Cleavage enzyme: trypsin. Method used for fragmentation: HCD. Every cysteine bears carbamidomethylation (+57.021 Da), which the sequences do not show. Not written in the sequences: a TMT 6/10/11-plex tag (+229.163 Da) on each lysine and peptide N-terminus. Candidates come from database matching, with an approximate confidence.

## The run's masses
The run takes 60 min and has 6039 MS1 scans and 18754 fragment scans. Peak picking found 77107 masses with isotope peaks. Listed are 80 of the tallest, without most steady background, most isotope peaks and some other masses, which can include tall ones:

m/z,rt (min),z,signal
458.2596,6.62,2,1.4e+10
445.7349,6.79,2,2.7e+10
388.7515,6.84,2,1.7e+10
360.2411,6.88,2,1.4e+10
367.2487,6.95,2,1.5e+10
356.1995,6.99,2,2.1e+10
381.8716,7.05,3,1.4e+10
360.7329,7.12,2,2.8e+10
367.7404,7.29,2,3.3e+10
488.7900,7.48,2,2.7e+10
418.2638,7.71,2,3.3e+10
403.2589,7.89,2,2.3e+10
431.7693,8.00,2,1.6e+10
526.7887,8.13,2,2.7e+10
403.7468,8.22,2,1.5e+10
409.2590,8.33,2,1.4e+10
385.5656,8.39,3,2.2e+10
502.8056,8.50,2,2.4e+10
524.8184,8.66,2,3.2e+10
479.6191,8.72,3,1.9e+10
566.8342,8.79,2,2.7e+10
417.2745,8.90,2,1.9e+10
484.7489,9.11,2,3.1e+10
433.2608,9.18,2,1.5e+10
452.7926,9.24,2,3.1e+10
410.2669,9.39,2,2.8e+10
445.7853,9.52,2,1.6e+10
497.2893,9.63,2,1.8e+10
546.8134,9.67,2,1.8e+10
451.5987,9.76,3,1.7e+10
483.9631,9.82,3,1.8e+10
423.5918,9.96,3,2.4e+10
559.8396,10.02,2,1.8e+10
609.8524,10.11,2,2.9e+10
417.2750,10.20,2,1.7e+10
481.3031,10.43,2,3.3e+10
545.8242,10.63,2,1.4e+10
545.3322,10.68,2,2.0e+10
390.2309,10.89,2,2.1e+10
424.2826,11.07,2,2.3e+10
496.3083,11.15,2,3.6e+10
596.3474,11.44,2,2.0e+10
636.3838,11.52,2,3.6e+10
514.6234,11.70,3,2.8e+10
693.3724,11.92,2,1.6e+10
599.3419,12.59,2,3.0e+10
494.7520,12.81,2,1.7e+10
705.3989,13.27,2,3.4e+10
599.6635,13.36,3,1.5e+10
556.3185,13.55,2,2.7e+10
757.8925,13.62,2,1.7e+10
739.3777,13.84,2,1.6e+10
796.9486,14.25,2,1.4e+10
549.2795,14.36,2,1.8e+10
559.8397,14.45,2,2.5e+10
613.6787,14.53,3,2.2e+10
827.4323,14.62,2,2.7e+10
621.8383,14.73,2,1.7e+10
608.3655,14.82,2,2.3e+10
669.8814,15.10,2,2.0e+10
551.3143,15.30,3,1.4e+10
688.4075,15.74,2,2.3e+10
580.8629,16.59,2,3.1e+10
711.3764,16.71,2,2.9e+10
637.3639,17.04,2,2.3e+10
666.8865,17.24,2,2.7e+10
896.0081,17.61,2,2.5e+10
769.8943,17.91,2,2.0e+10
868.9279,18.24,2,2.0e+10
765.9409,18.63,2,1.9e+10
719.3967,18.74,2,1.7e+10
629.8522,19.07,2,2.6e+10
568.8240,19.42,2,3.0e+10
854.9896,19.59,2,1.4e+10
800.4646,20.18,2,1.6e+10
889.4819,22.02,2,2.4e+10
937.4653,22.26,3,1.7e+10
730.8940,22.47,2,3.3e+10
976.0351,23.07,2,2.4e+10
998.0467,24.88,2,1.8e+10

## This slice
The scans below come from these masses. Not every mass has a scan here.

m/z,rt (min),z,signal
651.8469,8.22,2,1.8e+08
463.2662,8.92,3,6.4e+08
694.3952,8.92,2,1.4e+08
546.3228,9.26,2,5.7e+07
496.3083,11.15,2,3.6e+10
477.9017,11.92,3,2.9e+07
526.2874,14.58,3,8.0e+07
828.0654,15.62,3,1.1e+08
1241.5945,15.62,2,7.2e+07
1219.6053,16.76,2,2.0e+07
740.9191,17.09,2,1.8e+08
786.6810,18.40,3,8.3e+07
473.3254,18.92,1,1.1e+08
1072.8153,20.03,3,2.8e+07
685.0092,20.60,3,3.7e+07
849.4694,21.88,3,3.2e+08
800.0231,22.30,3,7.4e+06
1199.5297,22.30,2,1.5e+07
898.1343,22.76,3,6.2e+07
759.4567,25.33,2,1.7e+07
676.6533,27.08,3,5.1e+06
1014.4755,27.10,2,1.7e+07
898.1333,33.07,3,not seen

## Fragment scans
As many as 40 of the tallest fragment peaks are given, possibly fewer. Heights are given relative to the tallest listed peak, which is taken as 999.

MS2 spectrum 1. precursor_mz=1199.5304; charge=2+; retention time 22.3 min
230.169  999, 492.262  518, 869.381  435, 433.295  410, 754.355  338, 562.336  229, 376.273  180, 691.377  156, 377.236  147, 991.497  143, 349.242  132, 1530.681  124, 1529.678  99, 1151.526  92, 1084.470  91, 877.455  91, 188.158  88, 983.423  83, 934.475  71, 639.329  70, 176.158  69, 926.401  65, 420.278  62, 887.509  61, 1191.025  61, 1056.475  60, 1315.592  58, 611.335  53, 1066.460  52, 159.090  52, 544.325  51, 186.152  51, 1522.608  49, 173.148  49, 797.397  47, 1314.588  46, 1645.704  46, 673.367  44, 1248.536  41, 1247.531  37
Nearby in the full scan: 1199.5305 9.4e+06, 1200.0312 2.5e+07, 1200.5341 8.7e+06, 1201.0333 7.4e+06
Annotation: [(376.273, "y1 +K"), (433.295, "y2 +G"), (562.336, "y3 +E"), (691.377, "y4 +E"), (877.455, "y5 +W"), (934.475, "y6 +G"), (991.497, "y7 +G"), (1151.526, "y8 +C"), (1314.588, "y9 +Y"), (1529.678, "y12 +GGT"), (377.236, "b1 +F"), (492.262, "b2 +D"), (639.329, "b3 +F"), (754.355, "b4 +D"), (869.381, "b5 +D"), (926.401, "b6 +G"), (983.423, "b7 +G"), (1084.470, "b8 +T"), (1247.531, "b9 +Y"), (544.325, "y3-H2O"), (673.367, "y4-H2O"), (1066.460, "b8-H2O"), (349.242, "a1"), (611.335, "a3"), (1056.475, "a8"), (1191.025, "precursor-NH3++"), (159.090, "imm W"), (230.169, "whole tag"), (1248.536, "b9 iso1"), (1315.592, "y9 iso1"), (1530.681, "y12 iso1")]
Top candidate: FDFDDGGTYCGGWEEGK
ID confidence: 0.99

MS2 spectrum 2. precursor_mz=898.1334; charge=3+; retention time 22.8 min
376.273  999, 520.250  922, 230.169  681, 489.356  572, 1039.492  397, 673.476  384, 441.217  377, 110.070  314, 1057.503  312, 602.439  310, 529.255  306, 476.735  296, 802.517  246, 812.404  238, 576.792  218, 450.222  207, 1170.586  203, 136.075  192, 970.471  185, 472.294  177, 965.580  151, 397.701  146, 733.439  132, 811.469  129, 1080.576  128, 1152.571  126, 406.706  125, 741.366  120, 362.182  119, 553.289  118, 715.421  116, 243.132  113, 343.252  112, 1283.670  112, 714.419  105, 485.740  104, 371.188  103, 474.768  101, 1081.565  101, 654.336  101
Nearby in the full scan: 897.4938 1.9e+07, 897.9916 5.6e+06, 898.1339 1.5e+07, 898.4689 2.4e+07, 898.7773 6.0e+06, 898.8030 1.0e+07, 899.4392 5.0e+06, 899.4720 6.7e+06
Annotation: [(376.273, "y1 +K"), (489.356, "y2 +I"), (602.439, "y3 +L"), (673.476, "y4 +A"), (802.517, "y5 +E"), (965.580, "y6 +Y"), (553.289, "b3 +HGE"), (654.336, "b4 +T"), (741.366, "b5 +S"), (371.188, "b5++"), (812.404, "b6 +A"), (406.706, "b6++"), (450.222, "b7++ +S"), (970.471, "b8 +A"), (485.740, "b8++"), (1057.503, "b9 +S"), (529.255, "b9++"), (1170.586, "b10 +L"), (1283.670, "b11 +L"), (362.182, "b5-H2O++"), (397.701, "b6-H2O++"), (441.217, "b7-H2O++"), (476.735, "b8-H2O++"), (1039.492, "b9-H2O"), (520.250, "b9-H2O++"), (1152.571, "b10-H2O"), (576.792, "b10-H2O++"), (243.132, "internal-LE"), (110.070, "imm H"), (136.075, "imm Y"), (230.169, "whole tag")]
Top candidate: HGETSASASLLEEADYEALIK
ID confidence: 0.99

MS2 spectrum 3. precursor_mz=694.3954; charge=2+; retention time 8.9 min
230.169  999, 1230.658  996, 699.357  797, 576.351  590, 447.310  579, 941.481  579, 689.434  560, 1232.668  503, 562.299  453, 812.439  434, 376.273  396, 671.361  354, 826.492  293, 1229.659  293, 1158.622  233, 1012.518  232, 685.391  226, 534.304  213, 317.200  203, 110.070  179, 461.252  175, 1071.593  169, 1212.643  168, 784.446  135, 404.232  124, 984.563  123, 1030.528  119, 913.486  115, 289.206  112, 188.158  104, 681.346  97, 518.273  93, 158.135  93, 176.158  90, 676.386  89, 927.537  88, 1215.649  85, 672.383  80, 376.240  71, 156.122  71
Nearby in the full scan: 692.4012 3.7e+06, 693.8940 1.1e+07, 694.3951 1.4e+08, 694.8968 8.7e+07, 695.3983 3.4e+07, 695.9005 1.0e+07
Annotation: [(376.273, "y1 +K"), (447.310, "y2 +A"), (576.351, "y3 +E"), (689.434, "y4 +L"), (826.492, "y5 +H"), (927.537, "y6 +T"), (984.563, "y7 +G"), (1071.593, "y8 +S"), (317.200, "b1 +S"), (404.232, "b2 +S"), (461.252, "b3 +G"), (562.299, "b4 +T"), (699.357, "b5 +H"), (812.439, "b6 +L"), (941.481, "b7 +E"), (1012.518, "b8 +A"), (681.346, "b5-H2O"), (289.206, "a1"), (376.240, "a2"), (534.304, "a4"), (671.361, "a5"), (784.446, "a6"), (913.486, "a7"), (685.391, "precursor-H2O++"), (110.070, "imm H"), (230.169, "whole tag")]
Top candidate: SSGTHLEAK
ID confidence: 0.99

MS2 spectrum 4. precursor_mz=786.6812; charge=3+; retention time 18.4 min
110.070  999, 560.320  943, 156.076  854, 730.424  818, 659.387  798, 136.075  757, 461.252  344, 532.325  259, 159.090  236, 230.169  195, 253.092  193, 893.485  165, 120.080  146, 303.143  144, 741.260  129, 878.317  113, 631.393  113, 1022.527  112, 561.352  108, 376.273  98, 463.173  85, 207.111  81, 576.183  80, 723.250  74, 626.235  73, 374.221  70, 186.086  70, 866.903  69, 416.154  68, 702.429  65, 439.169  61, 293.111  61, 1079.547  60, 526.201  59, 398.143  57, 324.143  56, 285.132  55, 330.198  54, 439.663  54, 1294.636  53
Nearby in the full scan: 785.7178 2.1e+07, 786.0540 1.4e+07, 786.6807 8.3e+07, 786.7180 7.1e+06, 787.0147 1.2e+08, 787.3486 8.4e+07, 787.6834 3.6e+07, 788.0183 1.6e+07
Annotation: [(156.076, "y1 +H"), (303.143, "y2 +F"), (463.173, "y3 +C"), (626.235, "y4 +Y"), (741.260, "y5 +D"), (878.317, "y6 +H"), (439.663, "y6++"), (374.221, "b2 +GS"), (461.252, "b3 +S"), (560.320, "b4 +V"), (659.387, "b5 +V"), (730.424, "b6 +A"), (893.485, "b7 +Y"), (1022.527, "b8 +E"), (1079.547, "b9 +G"), (1294.636, "b11 +QS"), (866.903, "b14++ +WHD"), (285.132, "y2-H2O"), (723.250, "y5-H2O"), (532.325, "a4"), (631.393, "a5"), (702.429, "a6"), (186.086, "internal-GQ"), (253.092, "internal-HD"), (293.111, "internal-YE"), (324.143, "internal-WH"), (416.154, "internal-HDY"), (439.169, "internal-WHD"), (526.201, "internal-SWHD"), (576.183, "internal-HDYC"), (110.070, "imm H"), (120.080, "imm F"), (136.075, "imm Y"), (159.090, "imm W"), (230.169, "whole tag")]
Top candidate: GSSVVAYEGQSWHDYCFH
ID confidence: 0.99

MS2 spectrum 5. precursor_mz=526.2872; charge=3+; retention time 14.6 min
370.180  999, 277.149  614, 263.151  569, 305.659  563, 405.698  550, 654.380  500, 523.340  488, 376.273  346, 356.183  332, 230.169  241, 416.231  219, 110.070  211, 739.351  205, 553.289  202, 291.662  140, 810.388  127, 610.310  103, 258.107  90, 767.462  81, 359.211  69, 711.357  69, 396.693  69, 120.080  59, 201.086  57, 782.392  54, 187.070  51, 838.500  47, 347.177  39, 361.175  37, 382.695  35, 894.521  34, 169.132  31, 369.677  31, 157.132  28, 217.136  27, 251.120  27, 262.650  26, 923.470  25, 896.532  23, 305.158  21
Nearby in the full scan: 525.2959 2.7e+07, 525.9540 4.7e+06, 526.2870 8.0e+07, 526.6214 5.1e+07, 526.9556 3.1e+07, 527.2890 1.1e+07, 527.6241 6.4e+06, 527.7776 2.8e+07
Annotation: [(376.273, "y1 +K"), (523.340, "y2 +F"), (654.380, "y3 +M"), (767.462, "y4 +I"), (838.500, "y5 +A"), (359.211, "b1 +E"), (416.231, "b2 +G"), (553.289, "b3 +H"), (277.149, "b3++"), (610.310, "b4 +G"), (305.659, "b4++"), (739.351, "b5 +E"), (370.180, "b5++"), (810.388, "b6 +A"), (405.698, "b6++"), (923.470, "b7 +I"), (361.175, "b5-H2O++"), (396.693, "b6-H2O++"), (711.357, "a5"), (782.392, "a6"), (187.070, "internal-GE"), (201.086, "internal-EA"), (258.107, "internal-GEA"), (110.070, "imm H"), (120.080, "imm F"), (230.169, "whole tag")]
Top candidate: EGHGEAIMFK
ID confidence: 0.99

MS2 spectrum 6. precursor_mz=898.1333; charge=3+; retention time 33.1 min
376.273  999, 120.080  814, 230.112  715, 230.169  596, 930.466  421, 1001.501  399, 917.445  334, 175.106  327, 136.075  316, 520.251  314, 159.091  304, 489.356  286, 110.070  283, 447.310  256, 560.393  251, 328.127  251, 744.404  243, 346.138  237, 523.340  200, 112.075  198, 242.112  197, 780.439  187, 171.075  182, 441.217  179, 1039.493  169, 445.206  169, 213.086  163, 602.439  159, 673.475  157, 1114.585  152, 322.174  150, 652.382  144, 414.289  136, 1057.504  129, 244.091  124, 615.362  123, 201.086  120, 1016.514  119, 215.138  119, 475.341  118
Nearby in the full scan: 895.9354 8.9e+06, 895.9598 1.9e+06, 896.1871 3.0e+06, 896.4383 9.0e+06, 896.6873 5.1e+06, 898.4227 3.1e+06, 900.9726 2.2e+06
The same precursor as scan 2, but 10 min later. Shared peaks include scan 2's b9, y1, y2, y3 and y4.
Annotation: [(376.273, "y1 +K"), (489.356, "y2 +I"), (602.439, "y3 +L"), (673.475, "y4 +A"), (1057.504, "b9"), (441.217, "b7-H2O++"), (1039.493, "b9-H2O"), (520.251, "b9-H2O++"), (230.112, "internal-ASA"), (110.070, "imm H"), (136.075, "imm Y"), (230.169, "whole tag")]
Top candidate: HGETSASASLLEEADYEALIK
ID confidence: 0.90

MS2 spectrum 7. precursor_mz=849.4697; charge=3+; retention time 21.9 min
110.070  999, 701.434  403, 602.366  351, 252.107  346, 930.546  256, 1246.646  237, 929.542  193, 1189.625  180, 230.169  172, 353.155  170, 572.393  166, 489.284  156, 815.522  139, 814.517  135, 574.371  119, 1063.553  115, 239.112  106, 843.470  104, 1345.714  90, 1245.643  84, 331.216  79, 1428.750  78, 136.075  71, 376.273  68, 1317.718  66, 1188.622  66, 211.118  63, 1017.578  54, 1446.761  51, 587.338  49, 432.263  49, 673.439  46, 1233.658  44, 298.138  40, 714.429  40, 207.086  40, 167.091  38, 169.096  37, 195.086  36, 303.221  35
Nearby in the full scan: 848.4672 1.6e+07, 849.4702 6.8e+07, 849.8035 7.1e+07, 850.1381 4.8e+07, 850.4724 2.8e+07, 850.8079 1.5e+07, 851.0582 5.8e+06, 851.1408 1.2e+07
Annotation: [(376.273, "y1 +K"), (572.393, "y3 +PV"), (701.434, "y4 +E"), (714.429, "b5"), (843.470, "b6 +E"), (1063.553, "b8 +YG"), (1233.658, "b10 +IG"), (136.075, "imm Y"), (230.169, "whole tag")]
Top candidate: VLASNEYGIGLPAETTEPVK
ID confidence: 0.90

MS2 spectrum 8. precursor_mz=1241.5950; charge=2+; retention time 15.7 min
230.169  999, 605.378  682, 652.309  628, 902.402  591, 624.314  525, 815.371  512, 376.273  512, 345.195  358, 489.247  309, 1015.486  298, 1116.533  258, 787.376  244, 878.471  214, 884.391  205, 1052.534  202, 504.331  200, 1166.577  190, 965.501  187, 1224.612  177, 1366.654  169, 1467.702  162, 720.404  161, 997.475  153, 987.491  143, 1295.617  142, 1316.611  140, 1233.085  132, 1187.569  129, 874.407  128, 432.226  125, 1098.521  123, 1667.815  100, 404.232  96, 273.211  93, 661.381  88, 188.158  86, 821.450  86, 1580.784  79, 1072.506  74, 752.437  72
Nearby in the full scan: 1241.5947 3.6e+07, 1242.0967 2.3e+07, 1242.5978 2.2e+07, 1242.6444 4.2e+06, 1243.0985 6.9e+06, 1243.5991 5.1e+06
Annotation: [(376.273, "y1 +K"), (504.331, "y2 +Q"), (605.378, "y3 +T"), (720.404, "y4 +D"), (821.450, "y5 +T"), (878.471, "y6 +G"), (965.501, "y7 +S"), (1052.534, "y8 +S"), (1166.577, "y9 +N"), (1295.617, "y10 +E"), (1366.654, "y11 +A"), (1467.702, "y12 +T"), (1580.784, "y13 +L"), (1667.815, "y14 +S"), (997.475, "y16++ +YY"), (345.195, "b1 +D"), (432.226, "b2 +S"), (489.247, "b3 +G"), (652.309, "b4 +Y"), (815.371, "b5 +Y"), (902.402, "b6 +S"), (1015.486, "b7 +L"), (1116.533, "b8 +T"), (1187.569, "b9 +A"), (1316.611, "b10 +E"), (884.391, "b6-H2O"), (1098.521, "b8-H2O"), (404.232, "a2"), (624.314, "a4"), (787.376, "a5"), (874.407, "a6"), (987.491, "a7"), (1233.085, "precursor-NH3++"), (230.169, "whole tag")]
Top candidate: DSGYYSLTAENSSGTDTQK
ID confidence: 0.99

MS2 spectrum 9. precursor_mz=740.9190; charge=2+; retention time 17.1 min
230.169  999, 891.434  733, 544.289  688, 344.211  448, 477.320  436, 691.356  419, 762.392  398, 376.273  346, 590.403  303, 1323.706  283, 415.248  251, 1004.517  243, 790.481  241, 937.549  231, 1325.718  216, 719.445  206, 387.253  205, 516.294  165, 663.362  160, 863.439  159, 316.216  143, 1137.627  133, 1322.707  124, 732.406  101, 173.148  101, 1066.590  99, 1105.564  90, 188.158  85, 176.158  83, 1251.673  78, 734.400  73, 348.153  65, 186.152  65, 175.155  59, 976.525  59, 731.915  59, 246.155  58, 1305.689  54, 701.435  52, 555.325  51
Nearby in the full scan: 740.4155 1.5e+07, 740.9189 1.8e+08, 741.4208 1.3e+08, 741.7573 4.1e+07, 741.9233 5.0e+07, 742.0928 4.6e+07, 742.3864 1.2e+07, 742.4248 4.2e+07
Annotation: [(376.273, "y1 +K"), (477.320, "y2 +T"), (590.403, "y3 +I"), (719.445, "y4 +E"), (790.481, "y5 +A"), (937.549, "y6 +F"), (1066.590, "y7 +E"), (1137.627, "y8 +A"), (344.211, "b1 +N"), (415.248, "b2 +A"), (544.289, "b3 +E"), (691.356, "b4 +F"), (762.392, "b5 +A"), (891.434, "b6 +E"), (1004.517, "b7 +I"), (1105.564, "b8 +T"), (701.435, "y4-H2O"), (316.216, "a1"), (387.253, "a2"), (516.294, "a3"), (663.362, "a4"), (734.400, "a5"), (863.439, "a6"), (976.525, "a7"), (731.915, "precursor-H2O++"), (732.406, "precursor-NH3++"), (348.153, "internal-AEF"), (230.169, "whole tag")]
Top candidate: NAEFAEITK
ID confidence: 0.99

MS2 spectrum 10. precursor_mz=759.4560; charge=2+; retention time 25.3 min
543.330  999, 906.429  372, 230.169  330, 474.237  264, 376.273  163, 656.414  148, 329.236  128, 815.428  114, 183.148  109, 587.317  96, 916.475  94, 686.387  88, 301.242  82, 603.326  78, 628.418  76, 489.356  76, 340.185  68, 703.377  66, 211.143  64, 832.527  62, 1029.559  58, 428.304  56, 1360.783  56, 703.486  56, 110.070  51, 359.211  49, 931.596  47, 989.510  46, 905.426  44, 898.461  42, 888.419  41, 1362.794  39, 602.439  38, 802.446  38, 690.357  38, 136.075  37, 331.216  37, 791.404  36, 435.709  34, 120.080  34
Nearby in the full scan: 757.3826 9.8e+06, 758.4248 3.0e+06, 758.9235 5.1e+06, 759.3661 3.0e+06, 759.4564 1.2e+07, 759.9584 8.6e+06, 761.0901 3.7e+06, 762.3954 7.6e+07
Annotation: [(376.273, "y1 +K"), (489.356, "y2 +L"), (602.439, "y3 +L"), (703.486, "y4 +T"), (832.527, "y5 +E"), (931.596, "y6 +V"), (359.211, "b1 +E"), (474.237, "b2 +D"), (587.317, "b3 +I"), (686.387, "b4 +V"), (815.428, "b5 +E"), (916.475, "b6 +T"), (1029.559, "b7 +L"), (898.461, "b6-H2O"), (331.216, "a1"), (230.169, "whole tag")]
Top candidate: EDIVETLLK
ID confidence: 0.99

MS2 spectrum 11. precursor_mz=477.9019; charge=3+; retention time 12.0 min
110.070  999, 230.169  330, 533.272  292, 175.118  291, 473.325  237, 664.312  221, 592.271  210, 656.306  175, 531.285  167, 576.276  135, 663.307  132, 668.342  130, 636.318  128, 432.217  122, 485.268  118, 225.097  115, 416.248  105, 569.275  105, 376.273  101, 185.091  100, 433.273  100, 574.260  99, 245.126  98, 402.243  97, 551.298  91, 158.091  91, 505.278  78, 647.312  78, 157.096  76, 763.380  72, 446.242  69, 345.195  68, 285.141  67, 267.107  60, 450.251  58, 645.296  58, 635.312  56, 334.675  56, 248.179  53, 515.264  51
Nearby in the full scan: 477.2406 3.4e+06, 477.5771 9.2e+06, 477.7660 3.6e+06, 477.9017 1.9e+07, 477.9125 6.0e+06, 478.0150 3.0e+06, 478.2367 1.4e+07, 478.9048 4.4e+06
Annotation: [(175.118, "y1 +R"), (432.217, "y3 +QE"), (569.275, "y4 +H"), (285.141, "y4++"), (656.306, "y5 +S"), (592.271, "b2 +W[Oxidation]C"), (663.307, "b3 +A"), (158.091, "y1-NH3"), (574.260, "b2-H2O"), (645.296, "b3-H2O"), (635.312, "a3"), (225.097, "internal-SH"), (110.070, "imm H"), (230.169, "whole tag")]
Top candidate: W[Oxidation]CALSHQER
ID confidence: 0.55

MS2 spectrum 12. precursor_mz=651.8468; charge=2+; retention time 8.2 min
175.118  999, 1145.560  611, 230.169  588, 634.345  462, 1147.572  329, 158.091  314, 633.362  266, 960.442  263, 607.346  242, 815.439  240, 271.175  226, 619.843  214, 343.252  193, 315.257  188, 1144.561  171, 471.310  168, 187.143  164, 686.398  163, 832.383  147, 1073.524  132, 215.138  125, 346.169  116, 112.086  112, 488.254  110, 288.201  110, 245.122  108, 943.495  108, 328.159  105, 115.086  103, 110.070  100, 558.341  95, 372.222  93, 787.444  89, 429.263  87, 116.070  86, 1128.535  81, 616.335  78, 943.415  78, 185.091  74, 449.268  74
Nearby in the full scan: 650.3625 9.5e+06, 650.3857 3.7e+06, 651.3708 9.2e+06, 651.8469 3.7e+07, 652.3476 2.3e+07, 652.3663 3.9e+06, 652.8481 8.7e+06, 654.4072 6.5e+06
Annotation: [(175.118, "y1 +R"), (488.254, "y4 +QQG"), (832.383, "y7 +SQE"), (960.442, "y8 +Q"), (343.252, "b1 +I"), (471.310, "b2 +Q"), (558.341, "b3 +S"), (686.398, "b4 +Q"), (815.439, "b5 +E"), (943.495, "b6 +Q"), (158.091, "y1-NH3"), (943.415, "y8-NH3"), (315.257, "a1"), (787.444, "a5"), (112.086, "imm R-NH3"), (230.169, "whole tag")]
Top candidate: IQSQEQQGR
ID confidence: 0.99

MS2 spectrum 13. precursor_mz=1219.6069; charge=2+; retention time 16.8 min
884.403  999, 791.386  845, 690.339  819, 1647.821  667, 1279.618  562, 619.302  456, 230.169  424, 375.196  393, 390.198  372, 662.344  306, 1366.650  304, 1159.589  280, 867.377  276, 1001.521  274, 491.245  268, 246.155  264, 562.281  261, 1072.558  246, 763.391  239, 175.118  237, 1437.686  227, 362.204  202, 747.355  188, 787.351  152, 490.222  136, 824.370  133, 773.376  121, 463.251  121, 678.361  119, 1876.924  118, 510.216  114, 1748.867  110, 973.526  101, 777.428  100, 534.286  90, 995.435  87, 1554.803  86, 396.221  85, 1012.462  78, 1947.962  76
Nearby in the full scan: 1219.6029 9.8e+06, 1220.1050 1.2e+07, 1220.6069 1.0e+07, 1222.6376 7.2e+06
Annotation: [(175.118, "y1 +R"), (246.155, "y2 +A"), (375.196, "y3 +E"), (490.222, "y4 +D"), (787.351, "y7 +PAE"), (884.403, "y8 +P"), (1012.462, "y9 +Q"), (1279.618, "y12 +PGL"), (1366.650, "y13 +S"), (1437.686, "y14 +A"), (1647.821, "y16 +PL"), (1748.867, "y17 +T"), (1876.924, "y19 +GA"), (1947.962, "y20 +A"), (390.198, "b1 +C"), (491.245, "b2 +T"), (562.281, "b3 +A"), (619.302, "b4 +G"), (690.339, "b5 +A"), (791.386, "b6 +T"), (1001.521, "b8 +PL"), (1072.558, "b9 +A"), (1159.589, "b10 +S"), (1554.803, "b14"), (867.377, "y8-NH3"), (995.435, "y9-NH3"), (773.376, "b6-H2O"), (362.204, "a1"), (463.251, "a2"), (534.286, "a3"), (662.344, "a5"), (763.391, "a6"), (973.526, "a8"), (396.221, "internal-PGLQ"), (510.216, "internal-PPAED"), (230.169, "whole tag")]
Top candidate: CTAGATPLASPGLQPPAEDEAR
ID confidence: 0.99

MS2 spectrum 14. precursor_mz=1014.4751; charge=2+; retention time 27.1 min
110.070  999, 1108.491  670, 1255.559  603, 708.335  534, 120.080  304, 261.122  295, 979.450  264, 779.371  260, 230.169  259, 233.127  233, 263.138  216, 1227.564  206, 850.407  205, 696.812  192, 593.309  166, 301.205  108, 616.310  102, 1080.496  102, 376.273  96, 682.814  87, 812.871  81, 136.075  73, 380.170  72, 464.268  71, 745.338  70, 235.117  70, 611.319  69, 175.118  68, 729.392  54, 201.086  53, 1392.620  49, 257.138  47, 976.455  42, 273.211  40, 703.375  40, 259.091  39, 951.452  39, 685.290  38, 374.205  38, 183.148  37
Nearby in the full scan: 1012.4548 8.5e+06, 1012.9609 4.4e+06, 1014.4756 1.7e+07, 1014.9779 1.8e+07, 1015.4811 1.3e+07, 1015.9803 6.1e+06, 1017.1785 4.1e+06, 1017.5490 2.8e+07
Annotation: [(263.138, "y2 +PF"), (301.205, "b1 +A"), (464.268, "b2 +Y"), (593.309, "b3 +E"), (708.335, "b4 +D"), (779.371, "b5 +A"), (850.407, "b6 +A"), (979.450, "b7 +E"), (1108.491, "b8 +E"), (1255.559, "b9 +F"), (1392.620, "b10 +H"), (696.812, "b10++"), (745.338, "b11++ +P"), (273.211, "a1"), (951.452, "a7"), (1080.496, "a8"), (1227.564, "a9"), (201.086, "internal-AE"), (233.127, "internal-PY-CO"), (235.117, "internal-HP"), (259.091, "internal-EE"), (261.122, "internal-PY"), (374.205, "internal-PYI"), (110.070, "imm H"), (120.080, "imm F"), (136.075, "imm Y"), (230.169, "whole tag")]
Top candidate: AYEDAAEEFHPYIPF
ID confidence: 0.99

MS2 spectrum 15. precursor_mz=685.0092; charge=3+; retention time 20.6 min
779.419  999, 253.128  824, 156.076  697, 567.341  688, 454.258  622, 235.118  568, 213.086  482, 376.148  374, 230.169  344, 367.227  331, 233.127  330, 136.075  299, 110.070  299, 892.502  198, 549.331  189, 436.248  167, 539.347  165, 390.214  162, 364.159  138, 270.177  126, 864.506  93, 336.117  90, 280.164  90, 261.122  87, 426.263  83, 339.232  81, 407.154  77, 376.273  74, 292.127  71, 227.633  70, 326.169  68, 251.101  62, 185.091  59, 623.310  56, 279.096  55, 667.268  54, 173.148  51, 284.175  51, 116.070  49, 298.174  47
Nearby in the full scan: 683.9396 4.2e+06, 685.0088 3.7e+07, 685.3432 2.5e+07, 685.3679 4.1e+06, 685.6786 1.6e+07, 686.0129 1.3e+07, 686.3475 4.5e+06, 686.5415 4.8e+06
Annotation: [(156.076, "y1 +H"), (253.128, "y2 +P"), (623.310, "y6"), (367.227, "b1 +H"), (454.258, "b2 +S"), (227.633, "b2++"), (567.341, "b3 +L"), (284.175, "b3++"), (779.419, "b5 +PD"), (390.214, "b5++"), (892.502, "b6 +L"), (235.118, "y2-H2O"), (364.159, "y3-H2O"), (436.248, "b2-H2O"), (549.331, "b3-H2O"), (339.232, "a1"), (426.263, "a2"), (539.347, "a3"), (864.506, "a6"), (185.091, "internal-PD-CO"), (213.086, "internal-PD"), (233.127, "internal-PY-CO"), (251.101, "internal-YD-CO"), (261.122, "internal-PY"), (279.096, "internal-YD"), (280.164, "internal-SLP-H2O"), (292.127, "internal-YGA"), (298.174, "internal-SLP"), (326.169, "internal-LPD"), (336.117, "internal-DYG"), (376.148, "internal-PYD"), (407.154, "internal-DYGA"), (667.268, "internal-PYDYGA"), (110.070, "imm H"), (136.075, "imm Y"), (230.169, "whole tag")]
Top candidate: HSLPDLPYDYGALEPH
ID confidence: 0.99

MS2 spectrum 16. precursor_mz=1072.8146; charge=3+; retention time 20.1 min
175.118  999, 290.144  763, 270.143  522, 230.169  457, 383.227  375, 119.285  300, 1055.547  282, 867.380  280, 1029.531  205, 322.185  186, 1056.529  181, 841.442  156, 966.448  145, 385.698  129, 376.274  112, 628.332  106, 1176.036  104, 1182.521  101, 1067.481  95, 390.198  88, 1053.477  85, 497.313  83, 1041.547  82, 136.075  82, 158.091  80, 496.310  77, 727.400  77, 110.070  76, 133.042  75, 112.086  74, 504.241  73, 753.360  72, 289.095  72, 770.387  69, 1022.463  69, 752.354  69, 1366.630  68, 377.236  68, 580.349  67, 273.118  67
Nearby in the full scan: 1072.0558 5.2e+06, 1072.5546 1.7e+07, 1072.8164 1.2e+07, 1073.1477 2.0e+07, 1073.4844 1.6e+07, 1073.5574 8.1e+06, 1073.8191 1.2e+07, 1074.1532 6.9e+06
Annotation: [(175.118, "y1 +R"), (322.185, "y2 +F"), (770.387, "y5 +RYE"), (385.698, "y5++"), (390.198, "b1 +C"), (504.241, "b2 +N"), (752.354, "b4 +FT"), (867.380, "b5 +D"), (966.448, "b6 +V"), (1053.477, "b7 +S"), (1182.521, "b8 +E"), (158.091, "y1-NH3"), (753.360, "y5-NH3"), (1022.463, "y8-NH3"), (1366.630, "y12-NH3"), (112.086, "imm R-NH3"), (133.042, "imm C(cam)"), (136.075, "imm Y"), (230.169, "whole tag")]
Top candidate: CNFTDVSECQYTVSGLSPGDRYEFR
ID confidence: 0.90

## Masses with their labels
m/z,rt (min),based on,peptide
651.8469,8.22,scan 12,IQSQEQQGR
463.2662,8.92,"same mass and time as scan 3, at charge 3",SSGTHLEAK
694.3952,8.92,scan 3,SSGTHLEAK
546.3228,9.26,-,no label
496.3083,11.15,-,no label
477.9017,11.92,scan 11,W[Oxidation]CALSHQER (uncertain)
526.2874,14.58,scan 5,EGHGEAIMFK
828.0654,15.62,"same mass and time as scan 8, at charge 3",DSGYYSLTAENSSGTDTQK
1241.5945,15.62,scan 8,DSGYYSLTAENSSGTDTQK
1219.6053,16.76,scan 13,CTAGATPLASPGLQPPAEDEAR
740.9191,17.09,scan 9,NAEFAEITK
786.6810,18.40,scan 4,GSSVVAYEGQSWHDYCFH
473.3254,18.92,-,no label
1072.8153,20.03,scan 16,CNFTDVSECQYTVSGLSPGDRYEFR
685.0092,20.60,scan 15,HSLPDLPYDYGALEPH
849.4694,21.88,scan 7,VLASNEYGIGLPAETTEPVK
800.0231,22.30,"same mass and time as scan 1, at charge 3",FDFDDGGTYCGGWEEGK
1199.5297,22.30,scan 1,FDFDDGGTYCGGWEEGK
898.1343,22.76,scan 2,HGETSASASLLEEADYEALIK
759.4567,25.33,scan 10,EDIVETLLK
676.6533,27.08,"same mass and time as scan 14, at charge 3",AYEDAAEEFHPYIPF
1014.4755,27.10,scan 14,AYEDAAEEFHPYIPF
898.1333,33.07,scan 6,HGETSASASLLEEADYEALIK